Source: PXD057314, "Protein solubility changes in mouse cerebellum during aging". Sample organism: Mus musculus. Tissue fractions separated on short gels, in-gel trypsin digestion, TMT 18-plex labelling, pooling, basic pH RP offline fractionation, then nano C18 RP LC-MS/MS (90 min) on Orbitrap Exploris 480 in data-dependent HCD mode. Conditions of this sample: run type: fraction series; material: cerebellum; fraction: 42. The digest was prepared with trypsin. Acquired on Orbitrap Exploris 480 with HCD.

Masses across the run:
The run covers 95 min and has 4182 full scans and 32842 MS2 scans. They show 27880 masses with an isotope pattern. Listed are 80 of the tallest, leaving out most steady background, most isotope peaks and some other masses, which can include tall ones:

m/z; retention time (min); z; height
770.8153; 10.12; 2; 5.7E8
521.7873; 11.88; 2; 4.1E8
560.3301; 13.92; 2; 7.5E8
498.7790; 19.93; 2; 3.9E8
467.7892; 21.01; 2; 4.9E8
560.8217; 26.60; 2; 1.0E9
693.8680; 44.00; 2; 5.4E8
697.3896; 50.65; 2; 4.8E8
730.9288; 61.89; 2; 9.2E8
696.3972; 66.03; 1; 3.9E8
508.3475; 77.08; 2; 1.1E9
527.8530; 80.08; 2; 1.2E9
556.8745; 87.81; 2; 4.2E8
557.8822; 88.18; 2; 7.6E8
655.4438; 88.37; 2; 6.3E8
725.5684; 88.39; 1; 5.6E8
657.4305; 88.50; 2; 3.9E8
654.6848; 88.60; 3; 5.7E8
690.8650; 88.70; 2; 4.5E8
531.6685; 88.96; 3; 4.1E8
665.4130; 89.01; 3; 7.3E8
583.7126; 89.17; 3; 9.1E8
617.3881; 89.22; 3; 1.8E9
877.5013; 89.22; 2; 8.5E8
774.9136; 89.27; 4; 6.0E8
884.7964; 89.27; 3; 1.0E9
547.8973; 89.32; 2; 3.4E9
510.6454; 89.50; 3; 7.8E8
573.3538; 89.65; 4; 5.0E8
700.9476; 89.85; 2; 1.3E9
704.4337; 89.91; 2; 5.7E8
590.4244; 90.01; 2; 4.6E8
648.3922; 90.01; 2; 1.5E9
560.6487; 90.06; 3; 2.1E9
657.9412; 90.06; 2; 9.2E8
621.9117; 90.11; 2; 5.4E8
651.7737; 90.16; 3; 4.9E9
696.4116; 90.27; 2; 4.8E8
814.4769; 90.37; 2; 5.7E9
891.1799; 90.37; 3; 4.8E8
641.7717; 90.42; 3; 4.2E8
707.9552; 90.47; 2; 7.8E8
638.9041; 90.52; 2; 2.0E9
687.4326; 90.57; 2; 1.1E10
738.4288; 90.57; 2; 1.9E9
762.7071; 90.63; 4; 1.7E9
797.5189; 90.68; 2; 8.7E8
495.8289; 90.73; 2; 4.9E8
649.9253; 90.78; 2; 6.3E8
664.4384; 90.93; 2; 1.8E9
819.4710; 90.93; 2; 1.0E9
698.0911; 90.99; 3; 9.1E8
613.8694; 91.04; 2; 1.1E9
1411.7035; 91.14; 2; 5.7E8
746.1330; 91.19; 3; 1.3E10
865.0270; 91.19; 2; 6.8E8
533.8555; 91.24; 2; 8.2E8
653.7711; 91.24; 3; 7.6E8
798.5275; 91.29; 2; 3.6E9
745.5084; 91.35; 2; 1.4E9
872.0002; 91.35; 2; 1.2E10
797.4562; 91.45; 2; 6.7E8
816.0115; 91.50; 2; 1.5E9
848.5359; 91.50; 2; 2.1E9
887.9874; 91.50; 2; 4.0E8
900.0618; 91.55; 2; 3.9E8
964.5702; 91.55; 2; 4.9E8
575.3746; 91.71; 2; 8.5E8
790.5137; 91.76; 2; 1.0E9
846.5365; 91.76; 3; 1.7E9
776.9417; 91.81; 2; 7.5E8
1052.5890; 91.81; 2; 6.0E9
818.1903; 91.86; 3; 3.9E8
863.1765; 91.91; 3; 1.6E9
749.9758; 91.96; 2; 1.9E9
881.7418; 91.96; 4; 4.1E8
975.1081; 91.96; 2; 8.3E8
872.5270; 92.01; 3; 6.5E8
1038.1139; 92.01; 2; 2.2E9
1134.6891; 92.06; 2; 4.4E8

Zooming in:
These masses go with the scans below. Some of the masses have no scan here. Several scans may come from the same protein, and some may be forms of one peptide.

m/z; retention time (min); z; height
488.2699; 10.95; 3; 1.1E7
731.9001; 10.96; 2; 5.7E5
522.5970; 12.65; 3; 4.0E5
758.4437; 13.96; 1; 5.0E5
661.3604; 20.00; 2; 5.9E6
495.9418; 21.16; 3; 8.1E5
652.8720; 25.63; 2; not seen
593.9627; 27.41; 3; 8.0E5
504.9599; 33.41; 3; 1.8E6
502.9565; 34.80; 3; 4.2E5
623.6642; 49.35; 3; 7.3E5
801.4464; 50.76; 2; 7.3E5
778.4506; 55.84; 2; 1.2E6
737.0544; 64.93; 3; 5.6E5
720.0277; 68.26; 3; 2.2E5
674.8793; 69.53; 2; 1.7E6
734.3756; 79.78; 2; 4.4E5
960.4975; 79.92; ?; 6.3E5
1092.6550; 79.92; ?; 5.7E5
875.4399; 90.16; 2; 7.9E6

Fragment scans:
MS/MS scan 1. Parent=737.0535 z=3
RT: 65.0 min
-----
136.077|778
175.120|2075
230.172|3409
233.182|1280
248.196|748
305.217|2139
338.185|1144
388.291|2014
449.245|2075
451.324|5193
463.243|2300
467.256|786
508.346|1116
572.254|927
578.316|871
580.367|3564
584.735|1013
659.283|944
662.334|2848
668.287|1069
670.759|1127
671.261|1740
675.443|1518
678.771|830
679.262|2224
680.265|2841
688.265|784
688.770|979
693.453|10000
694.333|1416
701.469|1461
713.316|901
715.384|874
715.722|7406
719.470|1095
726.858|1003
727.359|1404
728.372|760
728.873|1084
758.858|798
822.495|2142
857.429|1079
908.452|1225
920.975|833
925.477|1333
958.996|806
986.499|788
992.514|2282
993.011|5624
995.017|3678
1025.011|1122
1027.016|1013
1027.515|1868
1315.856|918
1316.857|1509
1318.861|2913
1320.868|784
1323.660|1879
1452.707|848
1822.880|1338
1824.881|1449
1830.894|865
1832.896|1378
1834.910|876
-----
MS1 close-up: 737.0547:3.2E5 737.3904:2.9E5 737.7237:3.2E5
Ranking:
* [TMTpro]-YGREDVTM[Oxidation]DEIEK[TMTpro]	0.90
Matched peaks:
| m/z | ion |
|---|---|
| 451.32 | y1 |
| 580.37 | y2 |
| 693.45 | y3 |
| 822.50 | y4 |
| 925.48 | b5 |
| 463.24 | b5^2+ |
| 694.33 | b9^2+ |
| 758.86 | b10^2+ |
| 675.44 | y3-H2O |
| 908.45 | b5-NH3 |
| 1323.66 | b9-CH4SO |
| 1452.71 | b10-CH4SO |
| 715.72 | precursor-CH4SO^3+ |
| 136.08 | immonium Y |
| 305.22 | whole tag |

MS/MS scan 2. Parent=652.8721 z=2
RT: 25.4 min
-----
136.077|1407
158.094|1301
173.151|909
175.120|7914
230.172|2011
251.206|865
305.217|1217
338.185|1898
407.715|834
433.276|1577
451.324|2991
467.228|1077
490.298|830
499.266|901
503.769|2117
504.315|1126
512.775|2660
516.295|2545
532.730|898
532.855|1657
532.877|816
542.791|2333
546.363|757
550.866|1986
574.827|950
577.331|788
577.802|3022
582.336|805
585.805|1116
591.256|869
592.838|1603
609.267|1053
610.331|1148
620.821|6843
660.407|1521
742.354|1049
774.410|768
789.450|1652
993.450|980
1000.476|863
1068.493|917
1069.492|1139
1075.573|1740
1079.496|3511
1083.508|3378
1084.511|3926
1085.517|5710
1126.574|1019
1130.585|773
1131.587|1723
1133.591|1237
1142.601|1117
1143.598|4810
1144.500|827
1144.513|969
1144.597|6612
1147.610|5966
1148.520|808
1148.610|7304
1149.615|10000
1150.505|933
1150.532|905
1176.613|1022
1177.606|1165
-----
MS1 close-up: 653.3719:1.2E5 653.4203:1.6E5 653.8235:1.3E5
Ranking:
* [TMTpro]-QLNENQVR	0.90
Matched peaks:
| m/z | ion |
|---|---|
| 175.12 | y1 |
| 516.30 | y4 |
| 433.28 | b1 |
| 546.36 | b2 |
| 660.41 | b3 |
| 789.45 | b4 |
| 158.09 | y1-NH3 |
| 499.27 | y4-NH3 |
| 742.35 | y6-NH3 |
| 305.22 | whole tag |

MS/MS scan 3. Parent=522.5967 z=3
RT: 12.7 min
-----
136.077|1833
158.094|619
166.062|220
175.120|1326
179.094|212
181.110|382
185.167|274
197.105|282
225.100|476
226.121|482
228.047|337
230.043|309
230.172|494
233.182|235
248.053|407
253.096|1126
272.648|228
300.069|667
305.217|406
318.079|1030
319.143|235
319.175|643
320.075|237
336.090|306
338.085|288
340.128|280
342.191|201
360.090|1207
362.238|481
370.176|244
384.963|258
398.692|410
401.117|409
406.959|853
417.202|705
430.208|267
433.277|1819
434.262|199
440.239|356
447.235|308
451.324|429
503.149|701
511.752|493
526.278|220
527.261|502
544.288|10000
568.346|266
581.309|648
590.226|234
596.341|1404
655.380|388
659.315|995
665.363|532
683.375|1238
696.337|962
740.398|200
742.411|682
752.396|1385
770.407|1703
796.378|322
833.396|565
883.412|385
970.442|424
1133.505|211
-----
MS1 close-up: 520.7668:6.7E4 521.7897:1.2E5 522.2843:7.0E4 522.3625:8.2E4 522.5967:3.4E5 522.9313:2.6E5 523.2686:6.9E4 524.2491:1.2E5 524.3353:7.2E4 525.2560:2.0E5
Ranking:
* [TMTpro]-GAYSSHDPQGSR	0.99
Matched peaks:
| m/z | ion |
|---|---|
| 175.12 | y1 |
| 319.18 | y3 |
| 447.24 | y4 |
| 544.29 | y5 |
| 272.65 | y5^2+ |
| 659.32 | y6 |
| 796.38 | y7 |
| 398.69 | y7^2+ |
| 883.41 | y8 |
| 970.44 | y9 |
| 1133.51 | y10 |
| 362.24 | b1 |
| 433.28 | b2 |
| 596.34 | b3 |
| 683.38 | b4 |
| 770.41 | b5 |
| 511.75 | b7^2+ |
| 696.34 | b11^2+ |
| 158.09 | y1-NH3 |
| 430.21 | y4-NH3 |
| 526.28 | y5-H2O |
| 527.26 | y5-NH3 |
| 665.36 | b4-H2O |
| 752.40 | b5-H2O |
| 568.35 | a3 |
| 655.38 | a4 |
| 742.41 | a5 |
| 197.11 | int SH-CO |
| 225.10 | int SH |
| 226.12 | int PQ |
| 253.10 | int HD |
| 340.13 | int SHD |
| 370.18 | int PQGS |
| 136.08 | immonium Y |
| 305.22 | whole tag |

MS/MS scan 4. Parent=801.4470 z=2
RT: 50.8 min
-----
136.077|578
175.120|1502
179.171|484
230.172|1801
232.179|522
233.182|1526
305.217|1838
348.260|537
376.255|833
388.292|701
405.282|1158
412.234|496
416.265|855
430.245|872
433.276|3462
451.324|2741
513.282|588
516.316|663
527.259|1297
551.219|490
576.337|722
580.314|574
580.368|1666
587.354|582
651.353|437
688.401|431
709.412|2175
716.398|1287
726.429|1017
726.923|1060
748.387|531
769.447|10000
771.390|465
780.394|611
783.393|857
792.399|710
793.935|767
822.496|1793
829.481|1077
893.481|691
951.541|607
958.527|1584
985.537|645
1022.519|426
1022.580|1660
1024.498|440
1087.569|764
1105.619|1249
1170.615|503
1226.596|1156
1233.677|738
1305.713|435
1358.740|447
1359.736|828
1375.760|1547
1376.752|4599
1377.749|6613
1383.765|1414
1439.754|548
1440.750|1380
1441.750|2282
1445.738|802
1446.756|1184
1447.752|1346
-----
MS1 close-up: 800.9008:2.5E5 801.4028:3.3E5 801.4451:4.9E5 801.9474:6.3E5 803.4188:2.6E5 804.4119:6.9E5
Ranking:
* [TMTpro]-QM[Oxidation]AELEEK[TMTpro]	0.99
Matched peaks:
| m/z | ion |
|---|---|
| 451.32 | y1 |
| 580.37 | y2 |
| 709.41 | y3 |
| 822.50 | y4 |
| 951.54 | y5 |
| 1022.58 | y6 |
| 433.28 | b1 |
| 580.31 | b2 |
| 651.35 | b3 |
| 780.39 | b4 |
| 893.48 | b5 |
| 1022.52 | b6 |
| 1105.62 | y7-CH4SO |
| 516.32 | b2-CH4SO |
| 587.35 | b3-CH4SO |
| 716.40 | b4-CH4SO |
| 829.48 | b5-CH4SO |
| 958.53 | b6-CH4SO |
| 1087.57 | b7-CH4SO |
| 405.28 | a1 |
| 769.45 | precursor-CH4SO^2+ |
| 305.22 | whole tag |

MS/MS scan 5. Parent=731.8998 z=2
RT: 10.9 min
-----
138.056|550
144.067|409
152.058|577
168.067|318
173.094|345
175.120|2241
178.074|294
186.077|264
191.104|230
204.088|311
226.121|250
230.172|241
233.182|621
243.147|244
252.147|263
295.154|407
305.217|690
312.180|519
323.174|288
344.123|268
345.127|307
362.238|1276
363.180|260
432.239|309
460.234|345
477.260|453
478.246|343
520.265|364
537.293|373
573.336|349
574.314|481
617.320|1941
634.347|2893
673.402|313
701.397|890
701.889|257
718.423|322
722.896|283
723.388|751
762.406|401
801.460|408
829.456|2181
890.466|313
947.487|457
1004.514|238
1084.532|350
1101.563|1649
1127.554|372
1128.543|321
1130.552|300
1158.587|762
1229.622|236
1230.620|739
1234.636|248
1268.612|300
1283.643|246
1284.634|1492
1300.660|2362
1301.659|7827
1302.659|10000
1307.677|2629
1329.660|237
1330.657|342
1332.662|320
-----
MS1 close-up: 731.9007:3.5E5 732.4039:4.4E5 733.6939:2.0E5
Ranking:
* [TMTpro]-GPGGQQPPQHR	0.99
Matched peaks:
| m/z | ion |
|---|---|
| 175.12 | y1 |
| 312.18 | y2 |
| 537.29 | y4 |
| 634.35 | y5 |
| 762.41 | y6 |
| 890.47 | y7 |
| 947.49 | y8 |
| 1004.51 | y9 |
| 1101.56 | y10 |
| 362.24 | b1 |
| 573.34 | b4 |
| 701.40 | b5 |
| 829.46 | b6 |
| 295.15 | y2-NH3 |
| 520.27 | y4-NH3 |
| 617.32 | y5-NH3 |
| 1084.53 | y10-NH3 |
| 673.40 | a5 |
| 801.46 | a6 |
| 722.90 | precursor-H2O^2+ |
| 723.39 | precursor-NH3^2+ |
| 323.17 | int QPP |
| 363.18 | int PQH |
| 460.23 | int PPQH |
| 305.22 | whole tag |

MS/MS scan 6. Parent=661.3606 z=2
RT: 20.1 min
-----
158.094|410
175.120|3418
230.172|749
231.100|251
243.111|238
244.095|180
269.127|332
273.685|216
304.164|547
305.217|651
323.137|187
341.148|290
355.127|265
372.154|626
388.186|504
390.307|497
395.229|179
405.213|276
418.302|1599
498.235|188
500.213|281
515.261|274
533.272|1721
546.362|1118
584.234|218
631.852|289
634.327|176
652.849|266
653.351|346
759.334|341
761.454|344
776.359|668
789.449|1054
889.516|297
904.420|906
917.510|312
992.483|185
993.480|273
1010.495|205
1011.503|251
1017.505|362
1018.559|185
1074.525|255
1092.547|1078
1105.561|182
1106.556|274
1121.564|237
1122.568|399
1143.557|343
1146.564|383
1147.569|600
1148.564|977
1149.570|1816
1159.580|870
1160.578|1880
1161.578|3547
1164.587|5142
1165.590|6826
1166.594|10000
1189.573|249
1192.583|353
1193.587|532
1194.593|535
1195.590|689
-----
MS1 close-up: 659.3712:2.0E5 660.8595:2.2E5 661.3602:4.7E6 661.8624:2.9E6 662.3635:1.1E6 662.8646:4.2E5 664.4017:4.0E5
Ranking:
* [TMTpro]-LQNEQTER	0.99
Matched peaks:
| m/z | ion |
|---|---|
| 175.12 | y1 |
| 304.16 | y2 |
| 405.21 | y3 |
| 533.27 | y4 |
| 776.36 | y6 |
| 904.42 | y7 |
| 418.30 | b1 |
| 546.36 | b2 |
| 789.45 | b4 |
| 917.51 | b5 |
| 1018.56 | b6 |
| 158.09 | y1-NH3 |
| 388.19 | y3-NH3 |
| 515.26 | y4-H2O |
| 759.33 | y6-NH3 |
| 390.31 | a1 |
| 761.45 | a4 |
| 889.52 | a5 |
| 652.85 | precursor-NH3^2+ |
| 372.15 | int QNE |
| 500.21 | int QNEQ |
| 305.22 | whole tag |
| 653.35 | precursor-NH3^2+ M+1 |

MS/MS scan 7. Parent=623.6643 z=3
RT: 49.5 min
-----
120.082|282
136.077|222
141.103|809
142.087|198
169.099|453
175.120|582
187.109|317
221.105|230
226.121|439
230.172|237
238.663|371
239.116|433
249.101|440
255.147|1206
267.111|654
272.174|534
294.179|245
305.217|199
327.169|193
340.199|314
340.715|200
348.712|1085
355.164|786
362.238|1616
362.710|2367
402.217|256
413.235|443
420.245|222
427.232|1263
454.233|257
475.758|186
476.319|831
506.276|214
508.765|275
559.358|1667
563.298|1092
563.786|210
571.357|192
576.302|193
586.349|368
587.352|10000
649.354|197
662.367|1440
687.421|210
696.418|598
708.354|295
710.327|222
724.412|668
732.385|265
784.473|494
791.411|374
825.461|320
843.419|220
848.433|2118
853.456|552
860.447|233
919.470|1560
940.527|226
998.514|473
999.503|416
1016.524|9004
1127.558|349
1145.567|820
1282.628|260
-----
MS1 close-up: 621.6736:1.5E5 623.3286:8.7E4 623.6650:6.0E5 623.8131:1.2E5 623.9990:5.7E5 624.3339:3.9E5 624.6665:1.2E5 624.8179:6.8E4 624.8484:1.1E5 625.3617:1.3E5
Ranking:
* [TMTpro]-GPQHEPAGEVGSFPR	0.99
Matched peaks:
| m/z | ion |
|---|---|
| 175.12 | y1 |
| 272.17 | y2 |
| 506.28 | y4 |
| 563.30 | y5 |
| 662.37 | y6 |
| 791.41 | y7 |
| 848.43 | y8 |
| 919.47 | y9 |
| 1016.52 | y10 |
| 508.77 | y10^2+ |
| 1145.57 | y11 |
| 1282.63 | y12 |
| 362.24 | b1 |
| 587.35 | b3 |
| 724.41 | b4 |
| 362.71 | b4^2+ |
| 853.46 | b5 |
| 427.23 | b5^2+ |
| 475.76 | b6^2+ |
| 255.15 | y2-NH3 |
| 402.22 | y3-NH3 |
| 998.51 | y10-H2O |
| 999.50 | y10-NH3 |
| 1127.56 | y11-H2O |
| 559.36 | a3 |
| 696.42 | a4 |
| 825.46 | a5 |
| 141.10 | int PA-CO |
| 169.10 | int PA |
| 226.12 | int PQ |
| 239.12 | int HE-CO |
| 249.10 | int HE-H2O |
| 267.11 | int HE |
| 355.16 | int EPAG |
| 454.23 | int PAGEV |
| 120.08 | immonium F |
| 305.22 | whole tag |

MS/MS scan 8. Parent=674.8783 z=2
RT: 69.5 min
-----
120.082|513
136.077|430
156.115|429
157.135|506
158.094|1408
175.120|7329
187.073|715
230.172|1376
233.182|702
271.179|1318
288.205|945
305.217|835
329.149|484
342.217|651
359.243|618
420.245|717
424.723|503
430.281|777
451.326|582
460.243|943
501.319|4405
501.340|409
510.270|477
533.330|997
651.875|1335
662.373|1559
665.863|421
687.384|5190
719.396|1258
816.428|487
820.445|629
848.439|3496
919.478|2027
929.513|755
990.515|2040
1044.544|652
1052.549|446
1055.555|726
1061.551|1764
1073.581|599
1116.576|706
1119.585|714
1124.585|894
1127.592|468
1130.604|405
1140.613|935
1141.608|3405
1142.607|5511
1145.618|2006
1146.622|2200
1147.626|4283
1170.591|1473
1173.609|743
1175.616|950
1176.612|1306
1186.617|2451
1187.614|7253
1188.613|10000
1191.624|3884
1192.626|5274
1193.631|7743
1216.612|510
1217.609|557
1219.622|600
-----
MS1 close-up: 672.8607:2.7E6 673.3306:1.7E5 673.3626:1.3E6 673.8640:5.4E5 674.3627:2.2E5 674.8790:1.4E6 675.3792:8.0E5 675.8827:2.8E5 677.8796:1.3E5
Ranking:
* [TMTpro]-EVENVDALR	0.99
Matched peaks:
| m/z | ion |
|---|---|
| 175.12 | y1 |
| 288.21 | y2 |
| 359.24 | y3 |
| 687.38 | y6 |
| 816.43 | y7 |
| 533.33 | b2 |
| 662.37 | b3 |
| 990.52 | b6 |
| 1061.55 | b7 |
| 158.09 | y1-NH3 |
| 271.18 | y2-NH3 |
| 342.22 | y3-NH3 |
| 329.15 | int NVD |
| 305.22 | whole tag |

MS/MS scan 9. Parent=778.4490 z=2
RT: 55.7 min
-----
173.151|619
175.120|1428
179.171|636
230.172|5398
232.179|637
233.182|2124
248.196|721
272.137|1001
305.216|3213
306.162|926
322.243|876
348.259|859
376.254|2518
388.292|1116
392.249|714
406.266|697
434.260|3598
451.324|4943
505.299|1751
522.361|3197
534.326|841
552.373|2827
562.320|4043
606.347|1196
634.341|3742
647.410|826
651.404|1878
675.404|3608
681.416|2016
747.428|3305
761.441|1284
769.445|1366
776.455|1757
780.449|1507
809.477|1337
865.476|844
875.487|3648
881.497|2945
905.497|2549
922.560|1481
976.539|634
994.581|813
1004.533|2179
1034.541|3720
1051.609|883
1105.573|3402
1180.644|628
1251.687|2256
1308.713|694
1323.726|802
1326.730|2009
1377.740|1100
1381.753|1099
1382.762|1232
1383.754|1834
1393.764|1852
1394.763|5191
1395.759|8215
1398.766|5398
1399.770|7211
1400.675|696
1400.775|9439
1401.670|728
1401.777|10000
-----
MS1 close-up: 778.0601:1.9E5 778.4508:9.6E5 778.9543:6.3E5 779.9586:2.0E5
Ranking:
* [TMTpro]-AEELQETK[TMTpro]	0.99
Matched peaks:
| m/z | ion |
|---|---|
| 451.32 | y1 |
| 552.37 | y2 |
| 681.42 | y3 |
| 809.48 | y4 |
| 922.56 | y5 |
| 1051.61 | y6 |
| 1180.64 | y7 |
| 376.25 | b1 |
| 505.30 | b2 |
| 634.34 | b3 |
| 747.43 | b4 |
| 875.49 | b5 |
| 1004.53 | b6 |
| 1105.57 | b7 |
| 348.26 | a1 |
| 606.35 | a3 |
| 976.54 | a6 |
| 769.45 | precursor-H2O^2+ |
| 305.22 | whole tag |

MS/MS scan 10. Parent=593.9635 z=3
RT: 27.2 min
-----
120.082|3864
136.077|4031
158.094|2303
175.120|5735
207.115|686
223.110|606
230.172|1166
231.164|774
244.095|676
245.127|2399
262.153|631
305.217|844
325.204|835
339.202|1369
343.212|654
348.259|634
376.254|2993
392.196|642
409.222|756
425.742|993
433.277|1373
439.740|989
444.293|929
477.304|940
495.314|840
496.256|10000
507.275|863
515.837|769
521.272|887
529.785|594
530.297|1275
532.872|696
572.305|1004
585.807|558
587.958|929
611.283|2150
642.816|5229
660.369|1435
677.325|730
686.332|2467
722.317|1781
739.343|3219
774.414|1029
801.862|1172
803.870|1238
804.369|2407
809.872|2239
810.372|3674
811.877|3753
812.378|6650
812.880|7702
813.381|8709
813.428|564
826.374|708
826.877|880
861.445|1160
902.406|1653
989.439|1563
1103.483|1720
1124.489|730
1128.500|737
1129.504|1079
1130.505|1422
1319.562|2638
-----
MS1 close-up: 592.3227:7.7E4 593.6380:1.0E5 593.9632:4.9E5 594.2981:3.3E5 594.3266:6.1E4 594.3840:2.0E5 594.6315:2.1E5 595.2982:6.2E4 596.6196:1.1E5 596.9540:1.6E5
Ranking:
* [TMTpro]-RSENSYQDSFSR	0.99
Matched peaks:
| m/z | ion |
|---|---|
| 175.12 | y1 |
| 262.15 | y2 |
| 409.22 | y3 |
| 496.26 | y4 |
| 611.28 | y5 |
| 739.34 | y6 |
| 902.41 | y7 |
| 989.44 | y8 |
| 1103.48 | y9 |
| 1319.56 | y11 |
| 231.16 | b1^2+ |
| 339.20 | b3^2+ |
| 439.74 | b5^2+ |
| 521.27 | b6^2+ |
| 642.82 | b8^2+ |
| 686.33 | b9^2+ |
| 158.09 | y1-NH3 |
| 245.13 | y2-NH3 |
| 392.20 | y3-NH3 |
| 722.32 | y6-NH3 |
| 660.37 | b3-NH3 |
| 774.41 | b4-NH3 |
| 861.45 | b5-NH3 |
| 677.33 | b9-H2O^2+ |
| 587.96 | precursor-H2O^3+ |
| 244.10 | int EN |
| 120.08 | immonium F |
| 136.08 | immonium Y |
| 305.22 | whole tag |

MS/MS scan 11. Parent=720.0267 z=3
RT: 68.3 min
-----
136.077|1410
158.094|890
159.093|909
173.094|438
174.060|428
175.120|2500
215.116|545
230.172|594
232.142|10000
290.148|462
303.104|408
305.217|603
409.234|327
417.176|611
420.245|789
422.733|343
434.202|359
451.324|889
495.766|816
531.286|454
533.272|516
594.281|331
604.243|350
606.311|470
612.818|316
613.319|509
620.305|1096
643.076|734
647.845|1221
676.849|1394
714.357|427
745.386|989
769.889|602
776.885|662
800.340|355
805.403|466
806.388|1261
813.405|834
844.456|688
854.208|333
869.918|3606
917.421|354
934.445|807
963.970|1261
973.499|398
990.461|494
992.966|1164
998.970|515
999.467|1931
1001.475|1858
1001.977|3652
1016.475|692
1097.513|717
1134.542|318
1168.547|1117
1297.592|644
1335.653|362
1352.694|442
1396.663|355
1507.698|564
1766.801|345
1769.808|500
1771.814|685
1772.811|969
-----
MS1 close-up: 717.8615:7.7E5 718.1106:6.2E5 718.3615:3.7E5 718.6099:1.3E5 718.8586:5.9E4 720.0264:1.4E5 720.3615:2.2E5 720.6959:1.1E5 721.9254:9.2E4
Ranking:
* [TMTpro]-DGERVEAYQWSVSDGR	0.99
Matched peaks:
| m/z | ion |
|---|---|
| 175.12 | y1 |
| 232.14 | y2 |
| 434.20 | y4 |
| 533.27 | y5 |
| 620.31 | y6 |
| 806.39 | y7 |
| 934.45 | y8 |
| 1097.51 | y9 |
| 1168.55 | y10 |
| 1297.59 | y11 |
| 1396.66 | y12 |
| 776.89 | y13^2+ |
| 869.92 | y15^2+ |
| 420.25 | b1 |
| 606.31 | b3 |
| 495.77 | b6^2+ |
| 531.29 | b7^2+ |
| 612.82 | b8^2+ |
| 1352.69 | b9 |
| 676.85 | b9^2+ |
| 769.89 | b10^2+ |
| 813.41 | b11^2+ |
| 963.97 | b14^2+ |
| 158.09 | y1-NH3 |
| 215.12 | y2-NH3 |
| 417.18 | y4-NH3 |
| 917.42 | y8-NH3 |
| 745.39 | b4-NH3 |
| 844.46 | b5-NH3 |
| 422.73 | b5-NH3^2+ |
| 973.50 | b6-NH3 |
| 1335.65 | b9-NH3 |
| 714.36 | precursor-NH3^3+ |
| 136.08 | immonium Y |
| 159.09 | immonium W |
| 305.22 | whole tag |

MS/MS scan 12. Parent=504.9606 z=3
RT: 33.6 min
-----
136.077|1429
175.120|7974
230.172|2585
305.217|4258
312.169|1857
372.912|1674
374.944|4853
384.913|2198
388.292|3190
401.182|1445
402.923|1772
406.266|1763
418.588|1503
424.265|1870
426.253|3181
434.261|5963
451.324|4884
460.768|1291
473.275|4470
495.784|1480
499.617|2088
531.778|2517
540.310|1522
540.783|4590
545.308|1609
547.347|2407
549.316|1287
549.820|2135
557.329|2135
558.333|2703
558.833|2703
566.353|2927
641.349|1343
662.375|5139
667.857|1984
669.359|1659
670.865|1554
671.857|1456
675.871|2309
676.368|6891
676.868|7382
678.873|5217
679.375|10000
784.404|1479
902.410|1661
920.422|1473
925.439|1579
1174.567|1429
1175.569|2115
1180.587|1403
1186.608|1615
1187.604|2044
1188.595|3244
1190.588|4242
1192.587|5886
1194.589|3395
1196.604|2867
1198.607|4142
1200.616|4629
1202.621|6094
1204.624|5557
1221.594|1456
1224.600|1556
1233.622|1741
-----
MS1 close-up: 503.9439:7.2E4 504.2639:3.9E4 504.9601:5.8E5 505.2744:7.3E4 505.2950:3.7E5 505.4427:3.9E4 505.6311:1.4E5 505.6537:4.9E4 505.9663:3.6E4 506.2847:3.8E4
Ranking:
* [TMTpro]-ELDREDK[TMTpro]	0.95
Matched peaks:
| m/z | ion |
|---|---|
| 451.32 | y1 |
| 566.35 | y2 |
| 426.25 | y4^2+ |
| 540.31 | y6^2+ |
| 434.26 | b1 |
| 547.35 | b2 |
| 662.38 | b3 |
| 531.78 | b6^2+ |
| 406.27 | a1 |
| 305.22 | whole tag |

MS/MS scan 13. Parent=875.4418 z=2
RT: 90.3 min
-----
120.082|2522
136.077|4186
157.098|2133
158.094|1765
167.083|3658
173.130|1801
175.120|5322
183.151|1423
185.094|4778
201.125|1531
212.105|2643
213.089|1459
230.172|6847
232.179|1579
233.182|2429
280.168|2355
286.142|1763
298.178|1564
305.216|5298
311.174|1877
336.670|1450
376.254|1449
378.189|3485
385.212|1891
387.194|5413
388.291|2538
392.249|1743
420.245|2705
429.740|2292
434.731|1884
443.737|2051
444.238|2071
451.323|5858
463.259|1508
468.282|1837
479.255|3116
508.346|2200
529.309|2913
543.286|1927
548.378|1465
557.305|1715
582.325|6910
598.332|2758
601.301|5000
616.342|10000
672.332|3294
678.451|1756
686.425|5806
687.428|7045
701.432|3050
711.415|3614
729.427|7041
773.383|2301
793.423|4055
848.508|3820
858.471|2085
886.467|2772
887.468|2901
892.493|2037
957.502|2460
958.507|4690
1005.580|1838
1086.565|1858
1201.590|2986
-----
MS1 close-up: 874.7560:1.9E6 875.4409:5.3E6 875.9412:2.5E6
Ranking:
* [TMTpro]-DHDTLAQDSPSLF	0.90
Matched peaks:
| m/z | ion |
|---|---|
| 463.26 | y4 |
| 420.25 | b1 |
| 557.31 | b2 |
| 672.33 | b3 |
| 773.38 | b4 |
| 886.47 | b5 |
| 957.50 | b6 |
| 479.26 | b6^2+ |
| 543.29 | b7^2+ |
| 392.25 | a1 |
| 529.31 | a2 |
| 858.47 | a5 |
| 120.08 | immonium F |
| 305.22 | whole tag |
| 887.47 | b5 M+1 |

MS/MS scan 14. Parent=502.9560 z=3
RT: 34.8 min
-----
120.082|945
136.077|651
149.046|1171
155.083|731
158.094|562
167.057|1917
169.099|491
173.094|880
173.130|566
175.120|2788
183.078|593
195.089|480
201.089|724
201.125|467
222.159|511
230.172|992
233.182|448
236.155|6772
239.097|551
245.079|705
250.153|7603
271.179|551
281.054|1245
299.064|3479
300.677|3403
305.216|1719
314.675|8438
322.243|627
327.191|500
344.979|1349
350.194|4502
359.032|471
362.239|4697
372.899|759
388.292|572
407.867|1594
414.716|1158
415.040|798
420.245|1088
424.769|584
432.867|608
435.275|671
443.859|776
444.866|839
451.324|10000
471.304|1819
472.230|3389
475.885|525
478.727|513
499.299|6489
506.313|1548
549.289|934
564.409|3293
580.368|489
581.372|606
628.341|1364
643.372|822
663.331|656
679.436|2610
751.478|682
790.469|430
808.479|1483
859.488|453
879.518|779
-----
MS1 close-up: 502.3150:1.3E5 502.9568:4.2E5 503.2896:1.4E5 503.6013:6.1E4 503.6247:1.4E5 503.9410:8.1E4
Ranking:
* [TMTpro]-GHEAEDLK[TMTpro]	0.99
Matched peaks:
| m/z | ion |
|---|---|
| 451.32 | y1 |
| 564.41 | y2 |
| 679.44 | y3 |
| 808.48 | y4 |
| 879.52 | y5 |
| 362.24 | b1 |
| 499.30 | b2 |
| 250.15 | b2^2+ |
| 628.34 | b3 |
| 314.68 | b3^2+ |
| 350.19 | b4^2+ |
| 414.72 | b5^2+ |
| 472.23 | b6^2+ |
| 790.47 | y4-H2O |
| 471.30 | a2 |
| 173.09 | int EA-CO |
| 183.08 | int EA-H2O |
| 201.09 | int EA |
| 245.08 | int ED |
| 305.22 | whole tag |

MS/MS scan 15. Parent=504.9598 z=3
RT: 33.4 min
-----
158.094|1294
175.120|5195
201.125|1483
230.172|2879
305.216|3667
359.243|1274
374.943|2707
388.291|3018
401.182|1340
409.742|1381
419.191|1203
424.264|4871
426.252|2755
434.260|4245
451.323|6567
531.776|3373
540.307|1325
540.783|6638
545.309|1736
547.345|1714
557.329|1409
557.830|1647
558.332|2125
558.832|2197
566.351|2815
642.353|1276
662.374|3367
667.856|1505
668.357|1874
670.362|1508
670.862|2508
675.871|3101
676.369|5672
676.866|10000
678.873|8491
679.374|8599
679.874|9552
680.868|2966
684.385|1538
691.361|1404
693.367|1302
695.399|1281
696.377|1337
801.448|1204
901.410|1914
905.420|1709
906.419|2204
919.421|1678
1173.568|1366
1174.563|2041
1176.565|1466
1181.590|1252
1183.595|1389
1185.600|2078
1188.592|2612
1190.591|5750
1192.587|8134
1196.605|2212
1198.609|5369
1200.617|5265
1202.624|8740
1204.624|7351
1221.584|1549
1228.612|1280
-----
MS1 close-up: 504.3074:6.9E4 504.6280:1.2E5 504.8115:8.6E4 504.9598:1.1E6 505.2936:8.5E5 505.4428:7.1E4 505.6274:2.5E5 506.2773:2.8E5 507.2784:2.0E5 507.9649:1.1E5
The same precursor as scan 12 and at about the same time. Recurring here: that scan's b1, b2, b3, b6^2+, y1, y2, y4^2+ and y6^2+.
Ranking:
* [TMTpro]-ELDREDK[TMTpro]	0.90
Matched peaks:
| m/z | ion |
|---|---|
| 451.32 | y1 |
| 566.35 | y2 |
| 695.40 | y3 |
| 426.25 | y4^2+ |
| 540.31 | y6^2+ |
| 434.26 | b1 |
| 547.35 | b2 |
| 662.37 | b3 |
| 409.74 | b4^2+ |
| 531.78 | b6^2+ |
| 801.45 | b4-NH3 |
| 305.22 | whole tag |

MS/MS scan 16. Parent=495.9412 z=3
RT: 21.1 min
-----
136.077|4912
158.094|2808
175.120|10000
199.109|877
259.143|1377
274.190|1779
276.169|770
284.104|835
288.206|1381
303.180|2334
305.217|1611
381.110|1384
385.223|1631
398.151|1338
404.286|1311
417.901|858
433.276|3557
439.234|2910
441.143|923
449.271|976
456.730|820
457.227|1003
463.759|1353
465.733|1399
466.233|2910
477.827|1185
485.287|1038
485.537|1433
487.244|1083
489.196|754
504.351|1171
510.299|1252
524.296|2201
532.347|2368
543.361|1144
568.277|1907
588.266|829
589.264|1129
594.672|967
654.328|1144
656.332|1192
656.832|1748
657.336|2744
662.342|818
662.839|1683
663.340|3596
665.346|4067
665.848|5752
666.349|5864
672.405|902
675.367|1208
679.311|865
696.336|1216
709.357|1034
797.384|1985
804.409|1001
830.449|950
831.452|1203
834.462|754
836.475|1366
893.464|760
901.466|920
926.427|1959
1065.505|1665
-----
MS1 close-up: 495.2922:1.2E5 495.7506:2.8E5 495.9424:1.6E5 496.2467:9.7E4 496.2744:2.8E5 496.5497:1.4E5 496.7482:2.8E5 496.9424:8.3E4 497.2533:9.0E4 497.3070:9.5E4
Ranking:
* [TMTpro]-VRETQEYTR	0.99
Matched peaks:
| m/z | ion |
|---|---|
| 175.12 | y1 |
| 276.17 | y2 |
| 439.23 | y3 |
| 568.28 | y4 |
| 696.34 | y5 |
| 797.38 | y6 |
| 926.43 | y7 |
| 404.29 | b1 |
| 524.30 | b6^2+ |
| 158.09 | y1-NH3 |
| 259.14 | y2-NH3 |
| 679.31 | y5-NH3 |
| 1065.51 | y8-NH3 |
| 543.36 | b2-NH3 |
| 672.41 | b3-NH3 |
| 136.08 | immonium Y |
| 305.22 | whole tag |

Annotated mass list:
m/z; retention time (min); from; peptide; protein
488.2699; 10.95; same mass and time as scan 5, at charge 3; [TMTpro]-GPGGQQPPQHR; Ppp1r9b
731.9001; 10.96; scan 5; [TMTpro]-GPGGQQPPQHR; Ppp1r9b
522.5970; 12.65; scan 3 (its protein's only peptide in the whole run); [TMTpro]-GAYSSHDPQGSR; Kcna4 (rests on one peptide)
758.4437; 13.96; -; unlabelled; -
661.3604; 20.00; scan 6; [TMTpro]-LQNEQTER; Ktn1
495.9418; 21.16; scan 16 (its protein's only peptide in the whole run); [TMTpro]-VRETQEYTR; Ubr3 (rests on one peptide)
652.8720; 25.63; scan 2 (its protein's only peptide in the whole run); [TMTpro]-QLNENQVR; Ppp2cb (rests on one peptide)
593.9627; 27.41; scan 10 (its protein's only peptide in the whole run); [TMTpro]-RSENSYQDSFSR; Setd1a (rests on one peptide)
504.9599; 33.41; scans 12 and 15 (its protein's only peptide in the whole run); [TMTpro]-ELDREDK[TMTpro]; Zbtb18 (rests on one peptide)
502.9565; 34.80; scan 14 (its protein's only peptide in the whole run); [TMTpro]-GHEAEDLK[TMTpro]; Tipin (rests on one peptide)
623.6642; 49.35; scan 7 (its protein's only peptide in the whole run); [TMTpro]-GPQHEPAGEVGSFPR; Cul9 (rests on one peptide)
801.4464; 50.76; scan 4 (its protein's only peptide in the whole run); [TMTpro]-QM[Oxidation]AELEEK[TMTpro]; Unc13c (rests on one peptide)
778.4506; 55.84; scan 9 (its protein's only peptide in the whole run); [TMTpro]-AEELQETK[TMTpro]; Ift81 (rests on one peptide)
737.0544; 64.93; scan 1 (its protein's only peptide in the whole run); [TMTpro]-YGREDVTM[Oxidation]DEIEK[TMTpro]; Abcb1a (or a close relative) (rests on one peptide)
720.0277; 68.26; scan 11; [TMTpro]-DGERVEAYQWSVSDGR; Plaa
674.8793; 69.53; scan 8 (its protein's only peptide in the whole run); [TMTpro]-EVENVDALR; Dnah7c (rests on one peptide)
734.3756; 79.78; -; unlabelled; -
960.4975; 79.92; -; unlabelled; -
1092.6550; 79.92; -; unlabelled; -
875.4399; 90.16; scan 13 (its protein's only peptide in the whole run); [TMTpro]-DHDTLAQDSPSLF; Hs1bp3 (rests on one peptide)